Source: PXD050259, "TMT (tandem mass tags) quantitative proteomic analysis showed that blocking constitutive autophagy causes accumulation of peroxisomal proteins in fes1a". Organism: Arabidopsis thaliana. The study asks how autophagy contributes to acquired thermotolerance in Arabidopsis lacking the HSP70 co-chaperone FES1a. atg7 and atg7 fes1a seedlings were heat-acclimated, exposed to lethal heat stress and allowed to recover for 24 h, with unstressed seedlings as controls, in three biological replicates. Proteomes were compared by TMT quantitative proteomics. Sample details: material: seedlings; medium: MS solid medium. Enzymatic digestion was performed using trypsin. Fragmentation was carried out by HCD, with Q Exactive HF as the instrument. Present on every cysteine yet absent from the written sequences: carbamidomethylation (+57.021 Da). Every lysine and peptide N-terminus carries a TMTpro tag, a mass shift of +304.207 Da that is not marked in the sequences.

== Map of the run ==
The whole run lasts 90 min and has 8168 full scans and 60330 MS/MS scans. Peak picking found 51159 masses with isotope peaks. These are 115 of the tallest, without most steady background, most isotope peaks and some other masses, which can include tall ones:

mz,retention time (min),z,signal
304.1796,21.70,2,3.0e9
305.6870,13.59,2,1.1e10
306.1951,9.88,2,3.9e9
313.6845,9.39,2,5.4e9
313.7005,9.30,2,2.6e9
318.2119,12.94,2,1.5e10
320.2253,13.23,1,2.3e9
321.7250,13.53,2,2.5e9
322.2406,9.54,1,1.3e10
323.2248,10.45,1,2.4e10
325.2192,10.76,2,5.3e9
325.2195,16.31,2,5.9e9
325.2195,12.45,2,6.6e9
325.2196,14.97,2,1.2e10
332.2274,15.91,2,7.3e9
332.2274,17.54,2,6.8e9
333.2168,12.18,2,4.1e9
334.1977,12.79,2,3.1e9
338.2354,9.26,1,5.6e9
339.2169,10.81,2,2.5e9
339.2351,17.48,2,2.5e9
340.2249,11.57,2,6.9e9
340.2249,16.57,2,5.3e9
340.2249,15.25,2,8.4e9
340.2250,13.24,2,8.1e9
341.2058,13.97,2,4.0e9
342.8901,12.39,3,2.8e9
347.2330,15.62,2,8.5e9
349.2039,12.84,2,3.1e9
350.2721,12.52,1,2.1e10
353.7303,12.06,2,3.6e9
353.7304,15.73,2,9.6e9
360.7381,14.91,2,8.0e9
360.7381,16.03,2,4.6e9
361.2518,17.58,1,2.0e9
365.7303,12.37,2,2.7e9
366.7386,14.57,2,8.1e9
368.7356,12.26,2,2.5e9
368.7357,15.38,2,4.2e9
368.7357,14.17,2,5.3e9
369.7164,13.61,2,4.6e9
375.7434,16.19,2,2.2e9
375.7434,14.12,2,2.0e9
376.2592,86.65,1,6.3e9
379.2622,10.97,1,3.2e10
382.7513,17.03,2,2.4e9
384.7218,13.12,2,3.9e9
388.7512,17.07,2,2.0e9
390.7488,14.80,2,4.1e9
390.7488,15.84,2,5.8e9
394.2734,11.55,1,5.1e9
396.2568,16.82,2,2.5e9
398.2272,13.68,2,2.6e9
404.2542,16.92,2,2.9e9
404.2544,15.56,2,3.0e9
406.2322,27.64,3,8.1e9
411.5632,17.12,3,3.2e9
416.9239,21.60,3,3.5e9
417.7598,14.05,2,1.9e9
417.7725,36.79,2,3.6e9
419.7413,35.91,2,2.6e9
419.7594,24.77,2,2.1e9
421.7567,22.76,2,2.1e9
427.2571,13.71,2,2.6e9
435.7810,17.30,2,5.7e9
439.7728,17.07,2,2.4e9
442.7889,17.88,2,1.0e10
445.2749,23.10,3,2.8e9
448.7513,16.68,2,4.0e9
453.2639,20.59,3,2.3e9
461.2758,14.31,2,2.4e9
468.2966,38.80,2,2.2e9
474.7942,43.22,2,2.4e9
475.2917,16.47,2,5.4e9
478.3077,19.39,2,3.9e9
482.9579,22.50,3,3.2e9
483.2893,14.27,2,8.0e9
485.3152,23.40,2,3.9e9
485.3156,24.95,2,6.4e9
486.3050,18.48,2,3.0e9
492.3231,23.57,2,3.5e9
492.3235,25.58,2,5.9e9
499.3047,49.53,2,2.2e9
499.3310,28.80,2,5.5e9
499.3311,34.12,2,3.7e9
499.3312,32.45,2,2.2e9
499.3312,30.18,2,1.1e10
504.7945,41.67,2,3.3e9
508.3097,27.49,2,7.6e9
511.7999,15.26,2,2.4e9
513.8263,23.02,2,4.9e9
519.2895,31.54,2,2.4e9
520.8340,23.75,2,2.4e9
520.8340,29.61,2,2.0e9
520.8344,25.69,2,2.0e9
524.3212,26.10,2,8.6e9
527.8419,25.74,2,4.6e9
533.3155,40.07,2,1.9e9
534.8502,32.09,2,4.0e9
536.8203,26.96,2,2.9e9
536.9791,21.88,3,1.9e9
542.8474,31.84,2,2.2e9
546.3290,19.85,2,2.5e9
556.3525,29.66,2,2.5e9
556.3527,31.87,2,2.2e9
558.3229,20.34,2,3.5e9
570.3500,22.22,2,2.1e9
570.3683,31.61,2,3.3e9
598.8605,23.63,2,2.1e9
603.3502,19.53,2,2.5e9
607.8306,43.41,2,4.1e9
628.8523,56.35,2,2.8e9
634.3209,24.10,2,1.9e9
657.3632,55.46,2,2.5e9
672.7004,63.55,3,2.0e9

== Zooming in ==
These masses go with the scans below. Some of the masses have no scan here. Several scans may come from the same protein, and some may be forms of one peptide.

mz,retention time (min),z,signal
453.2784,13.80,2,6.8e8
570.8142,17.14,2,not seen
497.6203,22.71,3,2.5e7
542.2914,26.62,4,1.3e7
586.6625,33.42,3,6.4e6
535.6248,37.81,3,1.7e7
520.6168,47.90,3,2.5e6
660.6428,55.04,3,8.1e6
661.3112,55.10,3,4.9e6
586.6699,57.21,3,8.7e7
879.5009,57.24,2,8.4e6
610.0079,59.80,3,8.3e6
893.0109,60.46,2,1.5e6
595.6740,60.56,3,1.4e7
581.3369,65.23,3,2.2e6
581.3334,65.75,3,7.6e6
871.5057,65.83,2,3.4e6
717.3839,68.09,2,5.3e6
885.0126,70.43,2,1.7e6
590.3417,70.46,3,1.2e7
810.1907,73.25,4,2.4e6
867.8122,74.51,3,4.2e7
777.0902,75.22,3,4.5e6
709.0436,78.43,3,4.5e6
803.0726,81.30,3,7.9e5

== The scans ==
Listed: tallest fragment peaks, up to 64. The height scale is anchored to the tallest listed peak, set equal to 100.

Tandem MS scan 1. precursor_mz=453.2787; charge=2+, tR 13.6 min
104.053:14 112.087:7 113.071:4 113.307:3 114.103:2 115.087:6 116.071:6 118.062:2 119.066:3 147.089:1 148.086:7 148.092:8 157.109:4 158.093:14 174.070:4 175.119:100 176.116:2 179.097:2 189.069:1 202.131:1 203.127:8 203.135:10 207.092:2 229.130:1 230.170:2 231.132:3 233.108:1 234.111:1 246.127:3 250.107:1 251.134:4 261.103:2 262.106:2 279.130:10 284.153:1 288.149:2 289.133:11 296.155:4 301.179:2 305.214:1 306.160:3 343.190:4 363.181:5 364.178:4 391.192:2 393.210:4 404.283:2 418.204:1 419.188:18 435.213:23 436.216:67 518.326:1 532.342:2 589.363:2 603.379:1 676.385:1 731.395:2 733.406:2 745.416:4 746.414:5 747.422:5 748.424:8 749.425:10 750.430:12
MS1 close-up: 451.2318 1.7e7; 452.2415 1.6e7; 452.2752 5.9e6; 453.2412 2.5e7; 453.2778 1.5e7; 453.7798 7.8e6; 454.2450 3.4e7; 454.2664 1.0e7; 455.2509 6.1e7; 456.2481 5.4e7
Peak annotations:
- imm. R-NH3, 112.087
- y1-H2O, 157.109
- y1-NH3, 158.093
- y1, 175.119
- y2-NH3, 229.130
- intact tag, 305.214
- b3, 518.326
- b4, 589.363
Proposed sequence: AAAAAAR
Certainty: 0.85
Runners-up: something else (prob. 0.15)
Protein: hypothetical protein (At3g18790, A0A384KQ28) (or a close relative)

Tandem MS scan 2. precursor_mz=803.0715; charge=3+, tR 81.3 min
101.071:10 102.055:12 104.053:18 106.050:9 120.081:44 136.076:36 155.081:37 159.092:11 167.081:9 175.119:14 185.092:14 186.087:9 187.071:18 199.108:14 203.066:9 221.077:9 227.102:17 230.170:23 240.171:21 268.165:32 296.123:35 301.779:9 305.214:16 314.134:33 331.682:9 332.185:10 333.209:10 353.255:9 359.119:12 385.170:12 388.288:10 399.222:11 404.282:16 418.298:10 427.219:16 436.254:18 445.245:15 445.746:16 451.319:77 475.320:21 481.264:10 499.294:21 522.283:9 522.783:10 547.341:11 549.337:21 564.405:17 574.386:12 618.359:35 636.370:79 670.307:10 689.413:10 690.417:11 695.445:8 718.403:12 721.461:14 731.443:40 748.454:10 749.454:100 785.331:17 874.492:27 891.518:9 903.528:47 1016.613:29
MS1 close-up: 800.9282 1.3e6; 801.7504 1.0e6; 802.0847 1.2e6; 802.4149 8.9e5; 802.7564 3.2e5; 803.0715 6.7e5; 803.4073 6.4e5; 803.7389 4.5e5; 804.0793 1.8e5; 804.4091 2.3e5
Peak annotations:
- imm. Q, 101.071
- imm. E, 102.055
- imm. M, 104.053
- y1, 106.050
- y2-H2O, 203.066
- y2, 221.077
- int(IPG), 268.165
- int(PSE-H2O), 296.123
- intact tag, 305.214
- int(PSE), 314.134
- int(QDD), 359.119
- int(APSE), 385.170
- int(PSEI), 427.219
- b1, 436.254
- b2, 549.337
- b3-H2O, 618.359
- b3, 636.370
- int(PSEIQD), 670.307
- a4, 721.461
- b4-H2O, 731.443
- b4, 749.454
- b6, 903.528
- b7, 1016.613
Proposed sequence: MLSIPGLIAPSEIQDDMADS
Certainty: 0.90
Runners-up: none in contention
Protein: Protein EXPORTIN 1B (XPO1B, F4IZR5)

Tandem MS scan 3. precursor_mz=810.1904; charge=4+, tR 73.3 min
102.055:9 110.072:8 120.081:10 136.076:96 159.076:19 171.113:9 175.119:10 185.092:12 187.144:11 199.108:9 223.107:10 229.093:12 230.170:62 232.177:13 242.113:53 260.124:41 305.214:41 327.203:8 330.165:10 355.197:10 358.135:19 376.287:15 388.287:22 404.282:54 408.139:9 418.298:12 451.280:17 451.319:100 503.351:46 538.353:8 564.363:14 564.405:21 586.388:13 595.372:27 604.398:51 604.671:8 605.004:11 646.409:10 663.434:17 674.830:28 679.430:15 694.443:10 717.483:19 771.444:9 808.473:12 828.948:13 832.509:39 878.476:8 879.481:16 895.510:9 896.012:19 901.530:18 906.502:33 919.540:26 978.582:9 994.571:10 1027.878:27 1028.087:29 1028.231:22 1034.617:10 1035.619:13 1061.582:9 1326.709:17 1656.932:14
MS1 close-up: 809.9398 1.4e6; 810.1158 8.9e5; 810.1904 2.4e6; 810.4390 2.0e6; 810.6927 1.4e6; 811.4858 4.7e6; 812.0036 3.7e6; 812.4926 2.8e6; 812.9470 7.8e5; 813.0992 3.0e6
Peak annotations: none made
Proposed sequence: unidentified

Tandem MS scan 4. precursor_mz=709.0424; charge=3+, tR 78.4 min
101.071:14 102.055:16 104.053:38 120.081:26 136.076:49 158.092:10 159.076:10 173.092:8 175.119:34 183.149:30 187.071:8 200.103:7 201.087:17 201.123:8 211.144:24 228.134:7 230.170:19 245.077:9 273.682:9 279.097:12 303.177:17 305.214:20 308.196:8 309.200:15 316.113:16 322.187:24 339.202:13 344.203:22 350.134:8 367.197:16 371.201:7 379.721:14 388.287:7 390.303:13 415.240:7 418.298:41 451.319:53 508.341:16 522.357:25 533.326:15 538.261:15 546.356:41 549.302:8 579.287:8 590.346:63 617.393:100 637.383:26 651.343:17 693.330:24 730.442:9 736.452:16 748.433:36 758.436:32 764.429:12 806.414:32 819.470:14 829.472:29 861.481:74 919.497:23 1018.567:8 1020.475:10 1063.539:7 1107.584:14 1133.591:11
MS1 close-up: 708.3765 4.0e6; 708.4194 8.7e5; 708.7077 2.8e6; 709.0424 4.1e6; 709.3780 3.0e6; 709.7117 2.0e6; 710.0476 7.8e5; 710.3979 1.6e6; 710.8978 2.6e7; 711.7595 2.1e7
Peak annotations:
- imm. Q, 101.071
- imm. E, 102.055
- imm. F, 120.081
- imm. Y, 136.076
- y1-NH3, 158.092
- y1, 175.119
- y2, 303.177
- intact tag, 305.214
- int(AYD), 350.134
- a1, 390.303
- b1, 418.298
- b2, 533.326
- y4, 579.287
- b3, 590.346
- y5, 693.330
- a5, 730.442
- b5, 758.436
- y6, 806.414
- b6, 829.472
- y7, 919.497
- y8, 1018.567
- y9, 1133.591
Proposed sequence: IDGPAAYDVLINFEQR
Certainty: 0.90
Runners-up: none in contention
Protein: Phospholipase D delta (PLDDELTA, Q9C5Y0)
Probably mixed in: IQAMAEDAQPLLSEFR/3 at m/z 708.38, with y2 322.187, y4 538.261, b2 546.356, b3 617.393, y5 651.343, b4 748.433, y6 764.429, b5 819.470, y7 861.481, b7 1063.539

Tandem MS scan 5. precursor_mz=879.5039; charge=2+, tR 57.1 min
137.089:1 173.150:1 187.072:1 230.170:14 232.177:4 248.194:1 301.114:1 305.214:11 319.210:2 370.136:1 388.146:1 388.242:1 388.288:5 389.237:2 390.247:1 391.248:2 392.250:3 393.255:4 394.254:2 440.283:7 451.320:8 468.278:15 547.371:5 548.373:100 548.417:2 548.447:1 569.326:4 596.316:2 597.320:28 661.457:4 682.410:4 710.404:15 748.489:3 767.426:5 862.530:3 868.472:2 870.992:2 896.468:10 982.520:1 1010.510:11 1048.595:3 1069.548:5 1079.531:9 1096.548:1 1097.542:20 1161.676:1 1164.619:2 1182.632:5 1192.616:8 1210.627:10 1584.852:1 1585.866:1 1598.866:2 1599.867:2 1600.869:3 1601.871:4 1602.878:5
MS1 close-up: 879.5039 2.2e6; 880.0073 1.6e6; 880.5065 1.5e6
Peak annotations:
- int(GE), 187.072
- int(GEN), 301.114
- intact tag, 305.214
- int(GENS), 388.146
- a1, 440.283
- y1, 451.320
- b1, 468.278
- y2, 548.373
- a2, 569.326
- b2, 597.320
- y3, 661.457
- a3, 682.410
- b3, 710.404
- y4, 748.489
- b4, 767.426
- y5, 862.530
- a5, 868.472
- p-NH3(2+), 870.992
- b5, 896.468
- a6, 982.520
- b6, 1010.510
- y7, 1048.595
- a7, 1069.548
- b7-H2O, 1079.531
- b7, 1097.542
- y8, 1161.676
- a8, 1182.632
- b8-H2O, 1192.616
- b8, 1210.627
Proposed sequence: YEIGENSIPK
Certainty: 0.99
Runners-up: none in contention
Protein: Glutamate decarboxylase 2 (GAD2, Q42472)

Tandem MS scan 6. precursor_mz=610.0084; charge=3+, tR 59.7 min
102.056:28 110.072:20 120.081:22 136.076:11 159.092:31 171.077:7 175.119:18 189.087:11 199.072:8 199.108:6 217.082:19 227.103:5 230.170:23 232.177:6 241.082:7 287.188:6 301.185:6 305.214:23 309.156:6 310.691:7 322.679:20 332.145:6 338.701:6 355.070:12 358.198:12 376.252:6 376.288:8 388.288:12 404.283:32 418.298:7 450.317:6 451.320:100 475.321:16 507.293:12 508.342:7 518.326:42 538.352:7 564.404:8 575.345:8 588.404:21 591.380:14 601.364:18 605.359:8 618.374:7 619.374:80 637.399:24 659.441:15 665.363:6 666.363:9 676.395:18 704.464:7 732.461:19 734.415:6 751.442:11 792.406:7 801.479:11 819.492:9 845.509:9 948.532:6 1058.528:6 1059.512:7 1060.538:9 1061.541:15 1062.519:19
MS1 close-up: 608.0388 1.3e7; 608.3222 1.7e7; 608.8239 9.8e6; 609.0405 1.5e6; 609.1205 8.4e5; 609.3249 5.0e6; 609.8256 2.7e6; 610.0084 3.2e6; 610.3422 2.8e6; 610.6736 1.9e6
Peak annotations:
- imm. E, 102.056
- imm. W, 159.092
- int(SE-CO), 189.087
- int(SE-H2O), 199.072
- int(SE), 217.082
- intact tag, 305.214
- y2-NH3(2+), 310.691
- a1, 376.288
- b1, 404.283
- y1, 451.320
- b2, 518.326
- a3, 591.380
- b3-H2O, 601.364
- b3, 619.374
- y2, 637.399
- a4, 704.464
- b4, 732.461
- y3-NH3, 734.415
- y3, 751.442
- b5-H2O, 801.479
- b5, 819.492
- b6, 948.532
Proposed sequence: VNTISEENWK
Certainty: 0.99
Runners-up: none in contention
Protein: Phospholipase D delta (PLDDELTA, Q9C5Y0)

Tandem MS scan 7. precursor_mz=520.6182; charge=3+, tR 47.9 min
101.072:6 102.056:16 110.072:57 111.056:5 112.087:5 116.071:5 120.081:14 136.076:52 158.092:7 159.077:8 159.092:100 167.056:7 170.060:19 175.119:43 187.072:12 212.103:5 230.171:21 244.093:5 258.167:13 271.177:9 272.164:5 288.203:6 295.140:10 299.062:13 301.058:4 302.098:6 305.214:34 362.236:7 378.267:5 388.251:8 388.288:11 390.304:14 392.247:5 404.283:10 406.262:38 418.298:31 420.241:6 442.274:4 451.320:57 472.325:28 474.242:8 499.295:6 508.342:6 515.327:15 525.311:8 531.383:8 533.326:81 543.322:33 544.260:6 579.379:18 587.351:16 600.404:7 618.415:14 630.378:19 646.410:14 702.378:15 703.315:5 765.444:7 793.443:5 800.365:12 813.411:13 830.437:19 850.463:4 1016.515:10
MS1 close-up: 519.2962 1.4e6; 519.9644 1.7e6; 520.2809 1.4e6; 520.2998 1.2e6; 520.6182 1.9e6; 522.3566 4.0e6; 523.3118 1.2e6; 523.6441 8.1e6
Peak annotations:
- imm. Q, 101.072
- imm. H, 110.072
- imm. R-NH3, 112.087
- y1-NH3, 158.092
- int(DA-CO), 159.077
- imm. W, 159.092
- y1, 175.119
- int(DA), 187.072
- int(QD), 244.093
- y2-NH3, 271.177
- b2(2+), 272.164
- y2, 288.203
- int(DDA), 302.098
- intact tag, 305.214
- a1, 378.267
- b1, 406.262
- y4, 472.325
- a2, 515.327
- b2-H2O, 525.311
- b2, 543.322
- b6(2+), 544.260
- y5, 587.351
- y6, 702.378
- y7-NH3, 813.411
- y7, 830.437
- y8, 1016.515
Proposed sequence: THWQDDALIR isolated at M+1
Certainty: 0.99
Runners-up: none in contention
Protein: Phospholipase D delta (PLDDELTA, Q9C5Y0)

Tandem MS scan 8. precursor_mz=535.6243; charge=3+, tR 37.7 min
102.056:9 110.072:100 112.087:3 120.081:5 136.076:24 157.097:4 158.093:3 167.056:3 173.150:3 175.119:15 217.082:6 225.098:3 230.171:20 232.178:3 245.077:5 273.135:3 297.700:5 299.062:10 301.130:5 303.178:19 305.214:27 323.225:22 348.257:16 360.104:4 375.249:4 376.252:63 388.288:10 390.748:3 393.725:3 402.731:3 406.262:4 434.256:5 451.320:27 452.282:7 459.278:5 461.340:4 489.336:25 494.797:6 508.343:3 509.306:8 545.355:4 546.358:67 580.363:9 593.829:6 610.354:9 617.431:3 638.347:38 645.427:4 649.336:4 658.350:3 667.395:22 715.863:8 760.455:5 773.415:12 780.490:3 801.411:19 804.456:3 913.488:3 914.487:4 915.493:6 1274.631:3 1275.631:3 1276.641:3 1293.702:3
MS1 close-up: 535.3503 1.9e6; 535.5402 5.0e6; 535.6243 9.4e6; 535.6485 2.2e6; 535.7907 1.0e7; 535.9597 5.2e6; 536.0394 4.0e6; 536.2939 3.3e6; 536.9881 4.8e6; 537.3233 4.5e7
Peak annotations:
- imm. E, 102.056
- imm. H, 110.072
- imm. F, 120.081
- imm. Y, 136.076
- intact tag, 305.214
- y4-H2O(2+), 393.725
- y4(2+), 402.731
- y1, 451.320
- b1, 452.282
- b2, 509.306
- y2, 580.363
- a3, 610.354
- b3, 638.347
- y3, 667.395
- a4, 773.415
- b4, 801.411
- y4, 804.456
Proposed sequence: FGEYHSEK
Certainty: 0.99
Runners-up: none in contention
Protein: GDSL esterase/lipase At1g28600 (At1g28600, Q94F40)

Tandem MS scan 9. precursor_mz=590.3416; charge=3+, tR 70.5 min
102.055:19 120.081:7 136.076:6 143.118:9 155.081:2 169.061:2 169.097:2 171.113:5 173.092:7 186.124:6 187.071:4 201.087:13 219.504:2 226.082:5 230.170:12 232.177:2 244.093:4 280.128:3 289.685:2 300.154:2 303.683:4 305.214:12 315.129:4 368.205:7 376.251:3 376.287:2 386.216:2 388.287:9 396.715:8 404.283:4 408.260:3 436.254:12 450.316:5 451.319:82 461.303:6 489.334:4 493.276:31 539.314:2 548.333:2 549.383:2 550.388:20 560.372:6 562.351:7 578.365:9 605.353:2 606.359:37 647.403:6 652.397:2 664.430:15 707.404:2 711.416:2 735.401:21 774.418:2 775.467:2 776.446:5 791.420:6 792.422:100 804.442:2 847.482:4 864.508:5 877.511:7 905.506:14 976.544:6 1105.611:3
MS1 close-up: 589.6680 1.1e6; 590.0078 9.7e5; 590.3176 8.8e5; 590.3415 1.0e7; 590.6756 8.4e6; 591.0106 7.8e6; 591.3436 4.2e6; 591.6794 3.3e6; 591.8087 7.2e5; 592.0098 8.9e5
Peak annotations:
- imm. E, 102.055
- int(GI-CO), 143.118
- int(EG-H2O), 169.061
- int(GI), 171.113
- int(AE-CO), 173.092
- int(EG), 187.071
- int(AE), 201.087
- int(EN-H2O), 226.082
- int(EN), 244.093
- int(GIE), 300.154
- intact tag, 305.214
- int(AEN), 315.129
- a1, 408.260
- b1, 436.254
- y1, 451.319
- b2, 493.276
- y2, 550.388
- a3, 578.365
- b3, 606.359
- y3-NH3, 647.403
- y3, 664.430
- a4, 707.404
- b4, 735.401
- b5-H2O, 774.418
- y4-H2O, 775.467
- y4-NH3, 776.446
- b5, 792.422
- y5-NH3, 847.482
- y5, 864.508
- a6, 877.511
- b6, 905.506
- b7, 976.544
Proposed sequence: MGIEGIAENVK
Certainty: 0.99
Runners-up: none in contention
Protein: Glutamate decarboxylase 2 (GAD2, Q42472)

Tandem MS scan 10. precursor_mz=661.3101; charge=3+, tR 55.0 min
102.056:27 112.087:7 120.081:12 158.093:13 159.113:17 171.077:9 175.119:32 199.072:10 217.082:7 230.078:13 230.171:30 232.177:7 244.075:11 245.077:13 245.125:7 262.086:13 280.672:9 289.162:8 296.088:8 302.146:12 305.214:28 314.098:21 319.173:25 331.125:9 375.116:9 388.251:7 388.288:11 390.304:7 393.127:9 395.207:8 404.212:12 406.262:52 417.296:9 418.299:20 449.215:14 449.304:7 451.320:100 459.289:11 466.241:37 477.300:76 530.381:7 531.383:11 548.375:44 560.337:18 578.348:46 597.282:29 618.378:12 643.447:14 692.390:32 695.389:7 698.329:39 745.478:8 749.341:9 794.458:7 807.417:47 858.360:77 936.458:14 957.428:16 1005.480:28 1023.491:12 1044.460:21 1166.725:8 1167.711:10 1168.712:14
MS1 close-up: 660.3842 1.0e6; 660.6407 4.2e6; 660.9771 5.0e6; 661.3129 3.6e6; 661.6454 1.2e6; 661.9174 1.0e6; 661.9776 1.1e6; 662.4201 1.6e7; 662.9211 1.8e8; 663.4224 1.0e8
Peak annotations:
- imm. E, 102.056
- imm. R-NH3, 112.087
- imm. F, 120.081
- y1-NH3, 158.093
- y1, 175.119
- int(ES-H2O), 199.072
- int(ES), 217.082
- int(ND), 230.078
- int(CT-H2O), 244.075
- int(DE), 245.077
- y2-NH3, 245.125
- int(CT), 262.086
- y3-NH3, 302.146
- intact tag, 305.214
- y3, 319.173
- int(TND), 331.125
- int(CTM-H2O), 375.116
- int(CTM), 393.127
- b1, 406.262
- y4-NH3, 449.215
- a2, 449.304
- b2-H2O, 459.289
- y4, 466.241
- b2, 477.300
- b3-H2O, 560.337
- b3, 578.348
- y5, 597.282
- b4, 692.390
- y6, 698.329
- b5, 807.417
- y7, 858.360
- b6, 936.458
- y8, 957.428
- b7-H2O, 1005.480
- b7, 1023.491
- y9, 1044.460
Proposed sequence: TATNDESVCTMFGSR isolated at M+2
Certainty: 0.99
Runners-up: none in contention
Protein: Glutamate decarboxylase 2 (GAD2, Q42472)

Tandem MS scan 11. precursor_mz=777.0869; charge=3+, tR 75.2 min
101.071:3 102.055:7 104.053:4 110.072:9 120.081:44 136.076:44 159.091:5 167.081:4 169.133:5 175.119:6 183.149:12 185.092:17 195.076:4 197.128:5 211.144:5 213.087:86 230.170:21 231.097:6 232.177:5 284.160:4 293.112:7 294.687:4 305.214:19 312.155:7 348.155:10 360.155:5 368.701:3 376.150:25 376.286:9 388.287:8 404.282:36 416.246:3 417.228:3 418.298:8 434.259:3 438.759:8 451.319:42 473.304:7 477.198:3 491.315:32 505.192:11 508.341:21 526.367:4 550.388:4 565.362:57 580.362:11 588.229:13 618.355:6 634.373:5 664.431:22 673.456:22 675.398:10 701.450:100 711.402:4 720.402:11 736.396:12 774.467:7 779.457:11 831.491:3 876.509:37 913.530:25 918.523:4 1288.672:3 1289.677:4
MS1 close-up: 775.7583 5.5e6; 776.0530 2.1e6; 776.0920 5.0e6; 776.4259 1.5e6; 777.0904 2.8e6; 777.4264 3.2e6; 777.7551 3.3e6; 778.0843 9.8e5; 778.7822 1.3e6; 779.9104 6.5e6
Peak annotations:
- imm. E, 102.055
- imm. F, 120.081
- imm. Y, 136.076
- int(SP-H2O), 167.081
- int(PL-CO), 183.149
- int(SP), 185.092
- int(PL), 211.144
- int(PD), 213.087
- int(ET), 231.097
- int(YE), 293.112
- intact tag, 305.214
- int(PDV), 312.155
- int(FPD), 360.155
- int(PDY), 376.150
- a1, 376.286
- b1, 404.282
- y6(2+), 438.759
- y1, 451.319
- b2-H2O, 473.304
- b2, 491.315
- int(PDYE), 505.192
- y2, 508.341
- y3, 565.362
- y4, 664.431
- a4, 673.456
- b4, 701.450
- y5, 779.457
- y6, 876.509
- b6, 913.530
- b9-H2O, 1288.672
- b9-H2O M+1, 1289.677
Proposed sequence: VSPLPDYETFPDVGGK
Certainty: 0.90
Runners-up: none in contention
Protein: Phospholipase D delta (PLDDELTA, Q9C5Y0)

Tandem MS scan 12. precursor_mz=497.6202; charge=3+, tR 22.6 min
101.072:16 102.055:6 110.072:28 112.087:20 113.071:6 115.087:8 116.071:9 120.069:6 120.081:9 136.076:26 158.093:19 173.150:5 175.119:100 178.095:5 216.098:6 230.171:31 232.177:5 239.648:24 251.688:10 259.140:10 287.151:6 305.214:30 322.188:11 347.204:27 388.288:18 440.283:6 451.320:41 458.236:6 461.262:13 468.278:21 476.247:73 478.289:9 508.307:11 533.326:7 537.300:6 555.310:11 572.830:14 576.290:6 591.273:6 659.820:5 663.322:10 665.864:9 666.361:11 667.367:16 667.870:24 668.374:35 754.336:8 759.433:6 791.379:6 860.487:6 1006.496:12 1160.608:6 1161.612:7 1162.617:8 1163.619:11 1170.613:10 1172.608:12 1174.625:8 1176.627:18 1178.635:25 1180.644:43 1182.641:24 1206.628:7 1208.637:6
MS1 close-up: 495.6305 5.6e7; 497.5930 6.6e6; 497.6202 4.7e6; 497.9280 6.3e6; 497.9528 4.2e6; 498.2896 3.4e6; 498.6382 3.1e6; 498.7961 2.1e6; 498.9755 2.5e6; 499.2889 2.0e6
Peak annotations:
- imm. E, 102.055
- imm. R-NH3, 112.087
- imm. Y, 136.076
- y1-NH3, 158.093
- y1, 175.119
- y2-NH3, 259.140
- intact tag, 305.214
- y3, 347.204
- y4-H2O, 458.236
- y4, 476.247
- b3(2+), 508.307
- b4(2+), 572.830
- y5, 591.273
- y6, 754.336
Proposed sequence: KYDEATR
Certainty: 0.99
Runners-up: none in contention
Protein: Protein HLB1 (HLB1, Q9FHY8) (or a close relative)

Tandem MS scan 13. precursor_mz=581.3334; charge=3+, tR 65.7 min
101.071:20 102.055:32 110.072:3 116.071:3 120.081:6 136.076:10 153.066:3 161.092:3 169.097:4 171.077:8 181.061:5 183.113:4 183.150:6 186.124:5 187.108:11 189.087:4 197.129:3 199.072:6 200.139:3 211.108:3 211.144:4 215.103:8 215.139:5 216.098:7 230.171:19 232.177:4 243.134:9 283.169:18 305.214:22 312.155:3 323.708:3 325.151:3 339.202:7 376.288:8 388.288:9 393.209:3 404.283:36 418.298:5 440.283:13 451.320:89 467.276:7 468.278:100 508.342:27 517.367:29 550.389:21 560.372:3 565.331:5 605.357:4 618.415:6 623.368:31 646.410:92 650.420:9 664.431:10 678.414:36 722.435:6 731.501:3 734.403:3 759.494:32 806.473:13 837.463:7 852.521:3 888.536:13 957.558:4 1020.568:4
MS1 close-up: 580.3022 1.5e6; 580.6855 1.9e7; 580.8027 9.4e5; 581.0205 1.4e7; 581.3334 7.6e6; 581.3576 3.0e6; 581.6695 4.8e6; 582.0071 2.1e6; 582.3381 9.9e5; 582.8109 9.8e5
Peak annotations:
- imm. Q, 101.071
- imm. Y, 136.076
- int(PL-CO), 183.150
- int(VD-CO), 187.108
- int(PL), 211.144
- int(VD), 215.103
- intact tag, 305.214
- int(PLQ), 339.202
- a1, 440.283
- y1, 451.320
- b1, 468.278
- y2, 508.342
- b2, 565.331
- y3-H2O, 605.357
- y3, 623.368
- a3, 650.420
- b3, 678.414
- y4, 722.435
- b4, 806.473
- y5, 837.463
- b6, 1020.568
Proposed sequence: YPLQVDVDGK
Certainty: 0.90
Runners-up: none in contention
Protein: Phospholipase D delta (PLDDELTA, Q9C5Y0)
Probably mixed in: VLELESTNVK/3 at m/z 580.69, with b2 517.367, y2 550.389, b3 646.410, y3 664.431, b4 759.494, b5 888.536

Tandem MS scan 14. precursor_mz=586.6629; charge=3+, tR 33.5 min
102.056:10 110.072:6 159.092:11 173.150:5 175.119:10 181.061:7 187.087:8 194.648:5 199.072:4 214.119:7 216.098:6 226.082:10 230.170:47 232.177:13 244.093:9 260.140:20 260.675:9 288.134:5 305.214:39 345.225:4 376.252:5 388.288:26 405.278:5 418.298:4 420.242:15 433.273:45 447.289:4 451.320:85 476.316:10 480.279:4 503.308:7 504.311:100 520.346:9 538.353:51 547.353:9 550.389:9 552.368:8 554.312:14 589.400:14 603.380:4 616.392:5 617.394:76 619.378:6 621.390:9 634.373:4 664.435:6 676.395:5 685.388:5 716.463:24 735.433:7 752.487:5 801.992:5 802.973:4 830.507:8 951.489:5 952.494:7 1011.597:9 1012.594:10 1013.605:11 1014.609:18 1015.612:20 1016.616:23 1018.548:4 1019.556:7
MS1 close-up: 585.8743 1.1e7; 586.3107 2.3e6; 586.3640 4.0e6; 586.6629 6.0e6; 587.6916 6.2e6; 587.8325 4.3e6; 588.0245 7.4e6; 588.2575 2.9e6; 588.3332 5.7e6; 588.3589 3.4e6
Peak annotations:
- imm. E, 102.056
- int(VN), 214.119
- int(NE-CO), 216.098
- int(NE-H2O), 226.082
- int(NE), 244.093
- y2-H2O(2+), 260.675
- intact tag, 305.214
- a1, 405.278
- b1, 433.273
- y1, 451.320
- a2, 476.316
- b2, 504.311
- y2-H2O, 520.346
- y2, 538.353
- a3, 589.400
- b3, 617.394
- y3-CH4SO, 621.390
- y3, 685.388
- b4, 716.463
- y4-CH4SO, 735.433
- b5, 830.507
Proposed sequence: QAIVNENM(ox)SK
Certainty: 0.99
Runners-up: none in contention
Protein: Transmembrane emp24 domain-containing protein p24beta2 (At3g07680, Q9S7M9)

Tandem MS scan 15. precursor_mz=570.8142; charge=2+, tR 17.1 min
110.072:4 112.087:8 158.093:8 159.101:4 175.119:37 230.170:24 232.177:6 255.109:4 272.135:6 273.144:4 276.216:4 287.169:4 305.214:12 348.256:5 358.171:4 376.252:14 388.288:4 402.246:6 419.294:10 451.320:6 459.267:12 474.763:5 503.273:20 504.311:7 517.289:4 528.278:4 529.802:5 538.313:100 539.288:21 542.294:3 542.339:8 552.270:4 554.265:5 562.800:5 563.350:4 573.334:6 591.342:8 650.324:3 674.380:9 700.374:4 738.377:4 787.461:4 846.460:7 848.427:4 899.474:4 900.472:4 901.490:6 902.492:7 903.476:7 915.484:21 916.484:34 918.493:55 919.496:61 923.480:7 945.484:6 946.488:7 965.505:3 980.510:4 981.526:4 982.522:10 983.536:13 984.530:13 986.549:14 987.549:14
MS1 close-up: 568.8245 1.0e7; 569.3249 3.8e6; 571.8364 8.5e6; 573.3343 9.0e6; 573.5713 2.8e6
Peak annotations:
- imm. R-NH3, 112.087
- y1-NH3, 158.093
- y1, 175.119
- y2-NH3, 272.135
- intact tag, 305.214
- a1, 348.256
- b1, 376.252
- y3, 402.246
- b2, 504.311
- p-CH4SO(2+), 538.313
- a3, 563.350
- b3-H2O, 573.334
- b3, 591.342
- b4-CH4SO, 674.380
- y6-CH4SO, 700.374
- b4, 738.377
- b5-CH4SO, 787.461
- b6, 965.505
Proposed sequence: AQSM(ox)LNR isolated at M+1
Certainty: 0.50
Runners-up: something else (prob. 0.50)
Protein: hypothetical protein (At3g18790, A0A384KQ28), if the peptide is right

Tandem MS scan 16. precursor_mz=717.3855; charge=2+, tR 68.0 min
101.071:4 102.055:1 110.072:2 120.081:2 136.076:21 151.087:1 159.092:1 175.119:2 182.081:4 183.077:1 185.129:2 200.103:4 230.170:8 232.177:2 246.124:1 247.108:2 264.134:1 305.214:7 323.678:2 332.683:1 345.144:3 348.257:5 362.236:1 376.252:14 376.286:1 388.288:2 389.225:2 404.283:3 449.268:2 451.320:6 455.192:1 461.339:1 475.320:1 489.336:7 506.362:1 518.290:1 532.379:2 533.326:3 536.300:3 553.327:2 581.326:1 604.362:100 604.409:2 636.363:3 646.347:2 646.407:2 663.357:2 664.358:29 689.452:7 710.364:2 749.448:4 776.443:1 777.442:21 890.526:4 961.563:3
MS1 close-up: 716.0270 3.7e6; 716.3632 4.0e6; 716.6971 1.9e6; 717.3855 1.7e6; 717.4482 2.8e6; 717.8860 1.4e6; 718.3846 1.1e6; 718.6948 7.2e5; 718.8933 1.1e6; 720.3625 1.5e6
Peak annotations:
- imm. Q, 101.071
- imm. Y, 136.076
- y1, 182.081
- intact tag, 305.214
- y2, 345.144
- b1, 362.236
- b2, 449.268
- y3-H2O, 455.192
- b3-H2O, 518.290
- b3, 536.300
- a4, 636.363
- b4-H2O, 646.347
- b4, 664.358
- a5, 749.448
- b5, 777.442
- b6, 890.526
- b7, 961.563
Proposed sequence: GSSQIIAQYY
Certainty: 0.99
Runners-up: none in contention
Protein: Glutamate decarboxylase 2 (GAD2, Q42472) (or a close relative)

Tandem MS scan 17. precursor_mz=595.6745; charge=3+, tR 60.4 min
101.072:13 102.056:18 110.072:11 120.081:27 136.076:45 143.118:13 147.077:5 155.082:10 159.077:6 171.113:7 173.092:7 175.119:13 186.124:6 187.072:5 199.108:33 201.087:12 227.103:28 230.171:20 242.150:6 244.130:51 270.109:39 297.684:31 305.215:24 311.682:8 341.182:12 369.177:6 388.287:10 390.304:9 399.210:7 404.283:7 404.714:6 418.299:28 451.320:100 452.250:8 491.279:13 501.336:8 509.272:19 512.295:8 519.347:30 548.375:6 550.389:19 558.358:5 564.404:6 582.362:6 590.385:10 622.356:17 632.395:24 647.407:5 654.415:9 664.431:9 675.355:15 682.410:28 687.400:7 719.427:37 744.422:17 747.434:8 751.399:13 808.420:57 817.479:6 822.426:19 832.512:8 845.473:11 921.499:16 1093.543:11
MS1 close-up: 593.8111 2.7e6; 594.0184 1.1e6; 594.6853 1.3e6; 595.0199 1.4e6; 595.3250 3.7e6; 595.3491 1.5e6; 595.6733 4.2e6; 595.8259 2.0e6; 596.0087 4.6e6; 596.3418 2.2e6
Against scan 9, the neutral mass is about 16.00 Da heavier. Recurring here: that scan's y1, y2 and y3. Shifted by that mass: scan 9's b1 to 452.250, b2 to 509.272, b3 to 622.356, b4 to 751.399, b5 to 808.420.
Peak annotations:
- imm. E, 102.056
- int(GIA), 242.150
- intact tag, 305.215
- y1, 451.320
- b1, 452.250
- b2, 509.272
- y2, 550.389
- b3-CH4SO, 558.358
- b3, 622.356
- y3-NH3, 647.407
- y3, 664.431
- b4-CH4SO, 687.400
- b5-CH4SO, 744.422
- b4, 751.399
- b5, 808.420
- b6, 921.499
Proposed sequence: M(ox)GIEGIAENVK
Certainty: 0.99
Runners-up: none in contention
Protein: Glutamate decarboxylase 2 (GAD2, Q42472)

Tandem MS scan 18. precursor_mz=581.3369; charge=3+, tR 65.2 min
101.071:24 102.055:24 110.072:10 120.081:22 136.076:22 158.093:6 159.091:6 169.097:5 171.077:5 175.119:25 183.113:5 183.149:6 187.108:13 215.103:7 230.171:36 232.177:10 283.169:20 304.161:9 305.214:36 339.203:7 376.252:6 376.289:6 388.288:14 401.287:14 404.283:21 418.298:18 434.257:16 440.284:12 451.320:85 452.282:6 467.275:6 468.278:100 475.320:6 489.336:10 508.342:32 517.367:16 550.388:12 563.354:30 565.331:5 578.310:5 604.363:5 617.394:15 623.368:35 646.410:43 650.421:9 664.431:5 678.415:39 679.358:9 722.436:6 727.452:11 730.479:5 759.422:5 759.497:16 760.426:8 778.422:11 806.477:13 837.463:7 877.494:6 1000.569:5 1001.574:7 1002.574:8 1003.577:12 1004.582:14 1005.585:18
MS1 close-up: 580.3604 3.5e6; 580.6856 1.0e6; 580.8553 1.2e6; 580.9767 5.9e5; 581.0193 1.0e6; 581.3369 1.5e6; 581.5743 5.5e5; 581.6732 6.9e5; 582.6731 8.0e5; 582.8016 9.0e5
The same precursor as scan 13. Recurring here: scan 13's b2, b3, b4, y1, y2, y3, y4 and y5.
Peak annotations:
- imm. Q, 101.071
- imm. Y, 136.076
- intact tag, 305.214
- int(PLQ), 339.203
- a1, 440.284
- y1, 451.320
- b1, 468.278
- y2, 508.342
- b2, 565.331
- y3, 623.368
- a3, 650.421
- b3, 678.415
- y4, 722.436
- b4, 806.477
- y5, 837.463
Proposed sequence: YPLQVDVDGK
Certainty: 0.99
Runners-up: none in contention
Protein: Phospholipase D delta (PLDDELTA, Q9C5Y0)

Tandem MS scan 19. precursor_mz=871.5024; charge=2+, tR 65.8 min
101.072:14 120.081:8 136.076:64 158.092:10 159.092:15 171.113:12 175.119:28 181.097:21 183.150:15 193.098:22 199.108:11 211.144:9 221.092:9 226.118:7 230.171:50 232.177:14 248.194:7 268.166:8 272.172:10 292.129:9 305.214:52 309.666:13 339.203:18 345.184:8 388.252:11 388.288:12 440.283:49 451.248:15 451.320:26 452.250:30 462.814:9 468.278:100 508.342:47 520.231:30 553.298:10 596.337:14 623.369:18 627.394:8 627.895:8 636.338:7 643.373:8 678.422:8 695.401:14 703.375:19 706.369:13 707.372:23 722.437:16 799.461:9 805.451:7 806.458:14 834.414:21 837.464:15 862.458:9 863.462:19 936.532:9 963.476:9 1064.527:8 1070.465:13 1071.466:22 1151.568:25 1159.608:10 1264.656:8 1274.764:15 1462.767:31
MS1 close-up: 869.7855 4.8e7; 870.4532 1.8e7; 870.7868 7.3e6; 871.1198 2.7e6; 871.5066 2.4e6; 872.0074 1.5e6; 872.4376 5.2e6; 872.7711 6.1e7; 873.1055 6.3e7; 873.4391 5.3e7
The same neutral mass as scan 18, in a different charge state. Shared peaks include that scan's b1, y1, y2, y3, y4 and y5.
Peak annotations:
- imm. Q, 101.072
- imm. Y, 136.076
- intact tag, 305.214
- int(PLQ), 339.203
- a1, 440.283
- y1, 451.320
- b1, 468.278
- y2, 508.342
- int(PLQVD), 553.298
- y3, 623.369
- y4, 722.437
- y5, 837.464
- y6, 936.532
Proposed sequence: YPLQVDVDGK
Certainty: 0.99
Runners-up: none in contention
Protein: Phospholipase D delta (PLDDELTA, Q9C5Y0)

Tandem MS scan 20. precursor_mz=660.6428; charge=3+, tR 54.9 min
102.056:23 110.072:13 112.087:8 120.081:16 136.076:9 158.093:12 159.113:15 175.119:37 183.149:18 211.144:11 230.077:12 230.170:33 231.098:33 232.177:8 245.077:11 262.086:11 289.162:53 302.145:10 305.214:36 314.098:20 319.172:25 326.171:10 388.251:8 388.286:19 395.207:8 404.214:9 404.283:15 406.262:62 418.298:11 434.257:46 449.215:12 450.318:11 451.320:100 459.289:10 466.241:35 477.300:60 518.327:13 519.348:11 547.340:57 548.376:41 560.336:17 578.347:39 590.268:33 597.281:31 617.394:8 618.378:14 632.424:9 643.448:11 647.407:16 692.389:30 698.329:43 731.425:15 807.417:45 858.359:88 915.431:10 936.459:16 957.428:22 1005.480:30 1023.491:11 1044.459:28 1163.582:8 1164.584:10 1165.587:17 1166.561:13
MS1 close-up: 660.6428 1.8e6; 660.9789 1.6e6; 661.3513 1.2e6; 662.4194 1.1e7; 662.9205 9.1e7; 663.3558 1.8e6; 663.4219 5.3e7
Peak annotations:
- imm. E, 102.056
- imm. R-NH3, 112.087
- imm. F, 120.081
- y1-NH3, 158.093
- y1, 175.119
- int(ND), 230.077
- int(DE), 245.077
- int(CT), 262.086
- y3-NH3, 302.145
- intact tag, 305.214
- y3, 319.172
- b1, 406.262
- y4-NH3, 449.215
- b2-H2O, 459.289
- y4, 466.241
- b2, 477.300
- b3-H2O, 560.336
- b3, 578.347
- y5, 597.281
- b4, 692.389
- y6, 698.329
- b5, 807.417
- y7, 858.359
- b6, 936.459
- y8, 957.428
- b7-H2O, 1005.480
- b7, 1023.491
- y9, 1044.459
Proposed sequence: TATNDESVCTMFGSR
Certainty: 0.99
Runners-up: none in contention
Protein: Glutamate decarboxylase 2 (GAD2, Q42472)

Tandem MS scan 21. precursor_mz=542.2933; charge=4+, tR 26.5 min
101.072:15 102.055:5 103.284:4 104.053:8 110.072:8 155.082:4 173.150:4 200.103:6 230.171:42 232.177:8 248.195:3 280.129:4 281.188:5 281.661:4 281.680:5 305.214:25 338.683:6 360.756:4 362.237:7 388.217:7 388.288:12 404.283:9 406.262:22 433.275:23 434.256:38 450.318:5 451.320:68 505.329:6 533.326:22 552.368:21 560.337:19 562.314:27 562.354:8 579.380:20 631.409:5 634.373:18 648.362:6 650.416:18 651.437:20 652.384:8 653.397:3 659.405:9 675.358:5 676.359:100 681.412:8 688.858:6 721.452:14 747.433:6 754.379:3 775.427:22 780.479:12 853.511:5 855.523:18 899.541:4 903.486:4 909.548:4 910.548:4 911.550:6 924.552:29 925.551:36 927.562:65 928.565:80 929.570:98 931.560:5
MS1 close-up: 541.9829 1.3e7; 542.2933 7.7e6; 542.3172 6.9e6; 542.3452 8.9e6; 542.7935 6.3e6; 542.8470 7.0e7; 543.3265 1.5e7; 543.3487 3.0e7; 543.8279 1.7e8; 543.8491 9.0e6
Peak annotations:
- imm. E, 102.055
- imm. M, 104.053
- imm. H, 110.072
- intact tag, 305.214
- b1, 406.262
- y1, 451.320
- b3, 560.337
- a4, 631.409
- b4, 659.405
- y9(2+), 688.858
- y10(2+), 754.379
Proposed sequence: TPGVMGTHDEETRK
Certainty: 0.90
Runners-up: none in contention
Protein: Phospholipase D delta (PLDDELTA, Q9C5Y0)
Probably mixed in: GAENVQAAQK/3 at m/z 541.98, with b2 433.275, b3 562.314, y2 579.380, y3 650.416, b4 676.359, y4 721.452, b5 775.427, b6 903.486

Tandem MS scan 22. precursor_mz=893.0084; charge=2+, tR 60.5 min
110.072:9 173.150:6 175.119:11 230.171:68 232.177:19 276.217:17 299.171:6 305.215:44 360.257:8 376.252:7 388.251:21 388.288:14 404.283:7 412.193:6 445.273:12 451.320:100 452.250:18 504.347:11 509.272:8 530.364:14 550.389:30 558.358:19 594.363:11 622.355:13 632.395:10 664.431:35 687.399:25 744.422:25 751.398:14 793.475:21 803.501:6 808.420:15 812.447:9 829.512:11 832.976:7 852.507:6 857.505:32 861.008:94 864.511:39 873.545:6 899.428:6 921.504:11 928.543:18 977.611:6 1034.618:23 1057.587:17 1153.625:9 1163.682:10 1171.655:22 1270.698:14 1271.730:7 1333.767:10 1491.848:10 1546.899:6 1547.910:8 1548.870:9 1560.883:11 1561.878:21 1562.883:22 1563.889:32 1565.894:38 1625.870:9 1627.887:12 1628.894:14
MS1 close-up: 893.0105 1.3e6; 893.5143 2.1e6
Same neutral mass as scan 17, in a different charge state and at about the same time. The peaks in common include that scan's b2, b3, b4, b5, b6, y1, y2 and y3.
Peak annotations:
- intact tag, 305.215
- b2-CH4SO, 445.273
- y1, 451.320
- b1, 452.250
- b2, 509.272
- y2, 550.389
- b3-CH4SO, 558.358
- a3, 594.363
- b3, 622.355
- y3, 664.431
- b4-CH4SO, 687.399
- b5-CH4SO, 744.422
- b4, 751.398
- y4, 793.475
- b5, 808.420
- b6-CH4SO, 857.505
- p-CH4SO(2+), 861.008
- y5, 864.511
- b6, 921.504
- b7-CH4SO, 928.543
- y7, 1034.618
- b8-CH4SO, 1057.587
- b10-CH4SO, 1270.698
- y10, 1333.767
Proposed sequence: M(ox)GIEGIAENVK
Certainty: 0.99
Runners-up: none in contention
Protein: Glutamate decarboxylase 2 (GAD2, Q42472)

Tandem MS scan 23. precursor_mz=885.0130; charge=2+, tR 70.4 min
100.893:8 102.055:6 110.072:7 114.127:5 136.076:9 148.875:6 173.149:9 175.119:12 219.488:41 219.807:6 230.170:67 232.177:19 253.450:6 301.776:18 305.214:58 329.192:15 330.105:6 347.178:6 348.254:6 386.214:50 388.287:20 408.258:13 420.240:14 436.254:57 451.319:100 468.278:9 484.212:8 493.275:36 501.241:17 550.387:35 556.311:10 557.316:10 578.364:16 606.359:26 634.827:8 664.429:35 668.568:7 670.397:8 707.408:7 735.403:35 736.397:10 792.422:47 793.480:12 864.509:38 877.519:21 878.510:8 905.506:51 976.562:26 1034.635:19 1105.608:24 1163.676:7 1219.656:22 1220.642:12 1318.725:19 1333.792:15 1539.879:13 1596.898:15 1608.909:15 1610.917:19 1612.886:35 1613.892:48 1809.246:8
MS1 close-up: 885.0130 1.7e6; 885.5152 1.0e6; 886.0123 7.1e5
The same neutral mass as scan 9, at another charge and at about the same time. Recurring here: that scan's b3, b4, b5, b6, y1, y2, y3 and y5.
Peak annotations:
- imm. E, 102.055
- intact tag, 305.214
- a1, 408.258
- b1, 436.254
- y1, 451.319
- b2, 493.275
- y2, 550.387
- a3, 578.364
- b3, 606.359
- y3, 664.429
- a4, 707.408
- b4, 735.403
- b5, 792.422
- y4, 793.480
- y5, 864.509
- a6, 877.519
- b6, 905.506
Proposed sequence: MGIEGIAENVK
Certainty: 0.99
Runners-up: none in contention
Protein: Glutamate decarboxylase 2 (GAD2, Q42472)

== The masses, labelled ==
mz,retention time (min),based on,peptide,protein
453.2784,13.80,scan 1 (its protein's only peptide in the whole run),AAAAAAR,hypothetical protein (A0A384KQ28) (or a close relative) (rests on one peptide)
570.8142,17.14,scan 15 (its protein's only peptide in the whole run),AQSM(ox)LNR isolated at M+1 (only a guess),"hypothetical protein (A0A384KQ28), if the peptide is right (rests on one peptide)"
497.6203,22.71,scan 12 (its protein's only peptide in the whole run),KYDEATR,HLB1 (or a close relative) (rests on one peptide)
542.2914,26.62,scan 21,TPGVMGTHDEETRK,PLDDELTA
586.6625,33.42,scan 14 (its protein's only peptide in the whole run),QAIVNENM(ox)SK,At3g07680 (rests on one peptide)
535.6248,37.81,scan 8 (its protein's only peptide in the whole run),FGEYHSEK,At1g28600 (rests on one peptide)
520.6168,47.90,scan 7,THWQDDALIR isolated at M+1,PLDDELTA
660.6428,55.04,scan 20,TATNDESVCTMFGSR,GAD2
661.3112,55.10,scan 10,TATNDESVCTMFGSR isolated at M+2,GAD2
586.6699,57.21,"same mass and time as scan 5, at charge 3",YEIGENSIPK,GAD2
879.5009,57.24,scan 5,YEIGENSIPK,GAD2
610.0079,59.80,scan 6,VNTISEENWK,PLDDELTA
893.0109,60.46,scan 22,M(ox)GIEGIAENVK,GAD2
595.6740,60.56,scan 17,M(ox)GIEGIAENVK,GAD2
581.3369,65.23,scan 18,YPLQVDVDGK,PLDDELTA
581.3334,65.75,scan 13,YPLQVDVDGK,PLDDELTA
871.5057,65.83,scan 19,YPLQVDVDGK,PLDDELTA
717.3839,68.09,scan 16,GSSQIIAQYY,GAD2 (or a close relative)
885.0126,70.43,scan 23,MGIEGIAENVK,GAD2
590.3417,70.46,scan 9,MGIEGIAENVK,GAD2
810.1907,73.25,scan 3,unassigned,-
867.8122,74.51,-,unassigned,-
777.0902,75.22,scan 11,VSPLPDYETFPDVGGK,PLDDELTA
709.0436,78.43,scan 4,IDGPAAYDVLINFEQR,PLDDELTA
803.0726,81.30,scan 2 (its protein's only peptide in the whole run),MLSIPGLIAPSEIQDDMADS,XPO1B (rests on one peptide)

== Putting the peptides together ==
- Scans 4, 6, 7, 11, 13, 18, 19 and 21: 6 peptides of Phospholipase D delta (PLDDELTA, Q9C5Y0). These scans cover residues 314-327, 446-461, 479-488, 802-811 and 828-853 of its 868 residues.
- Scans 5, 9, 10, 16, 17, 20, 22 and 23: 4 peptides of Glutamate decarboxylase 2 (GAD2, Q42472). These scans cover residues 6-20, 29-38, 320-329 and 454-464 of its 494 residues. 1 of the peptides could also come from a close relative.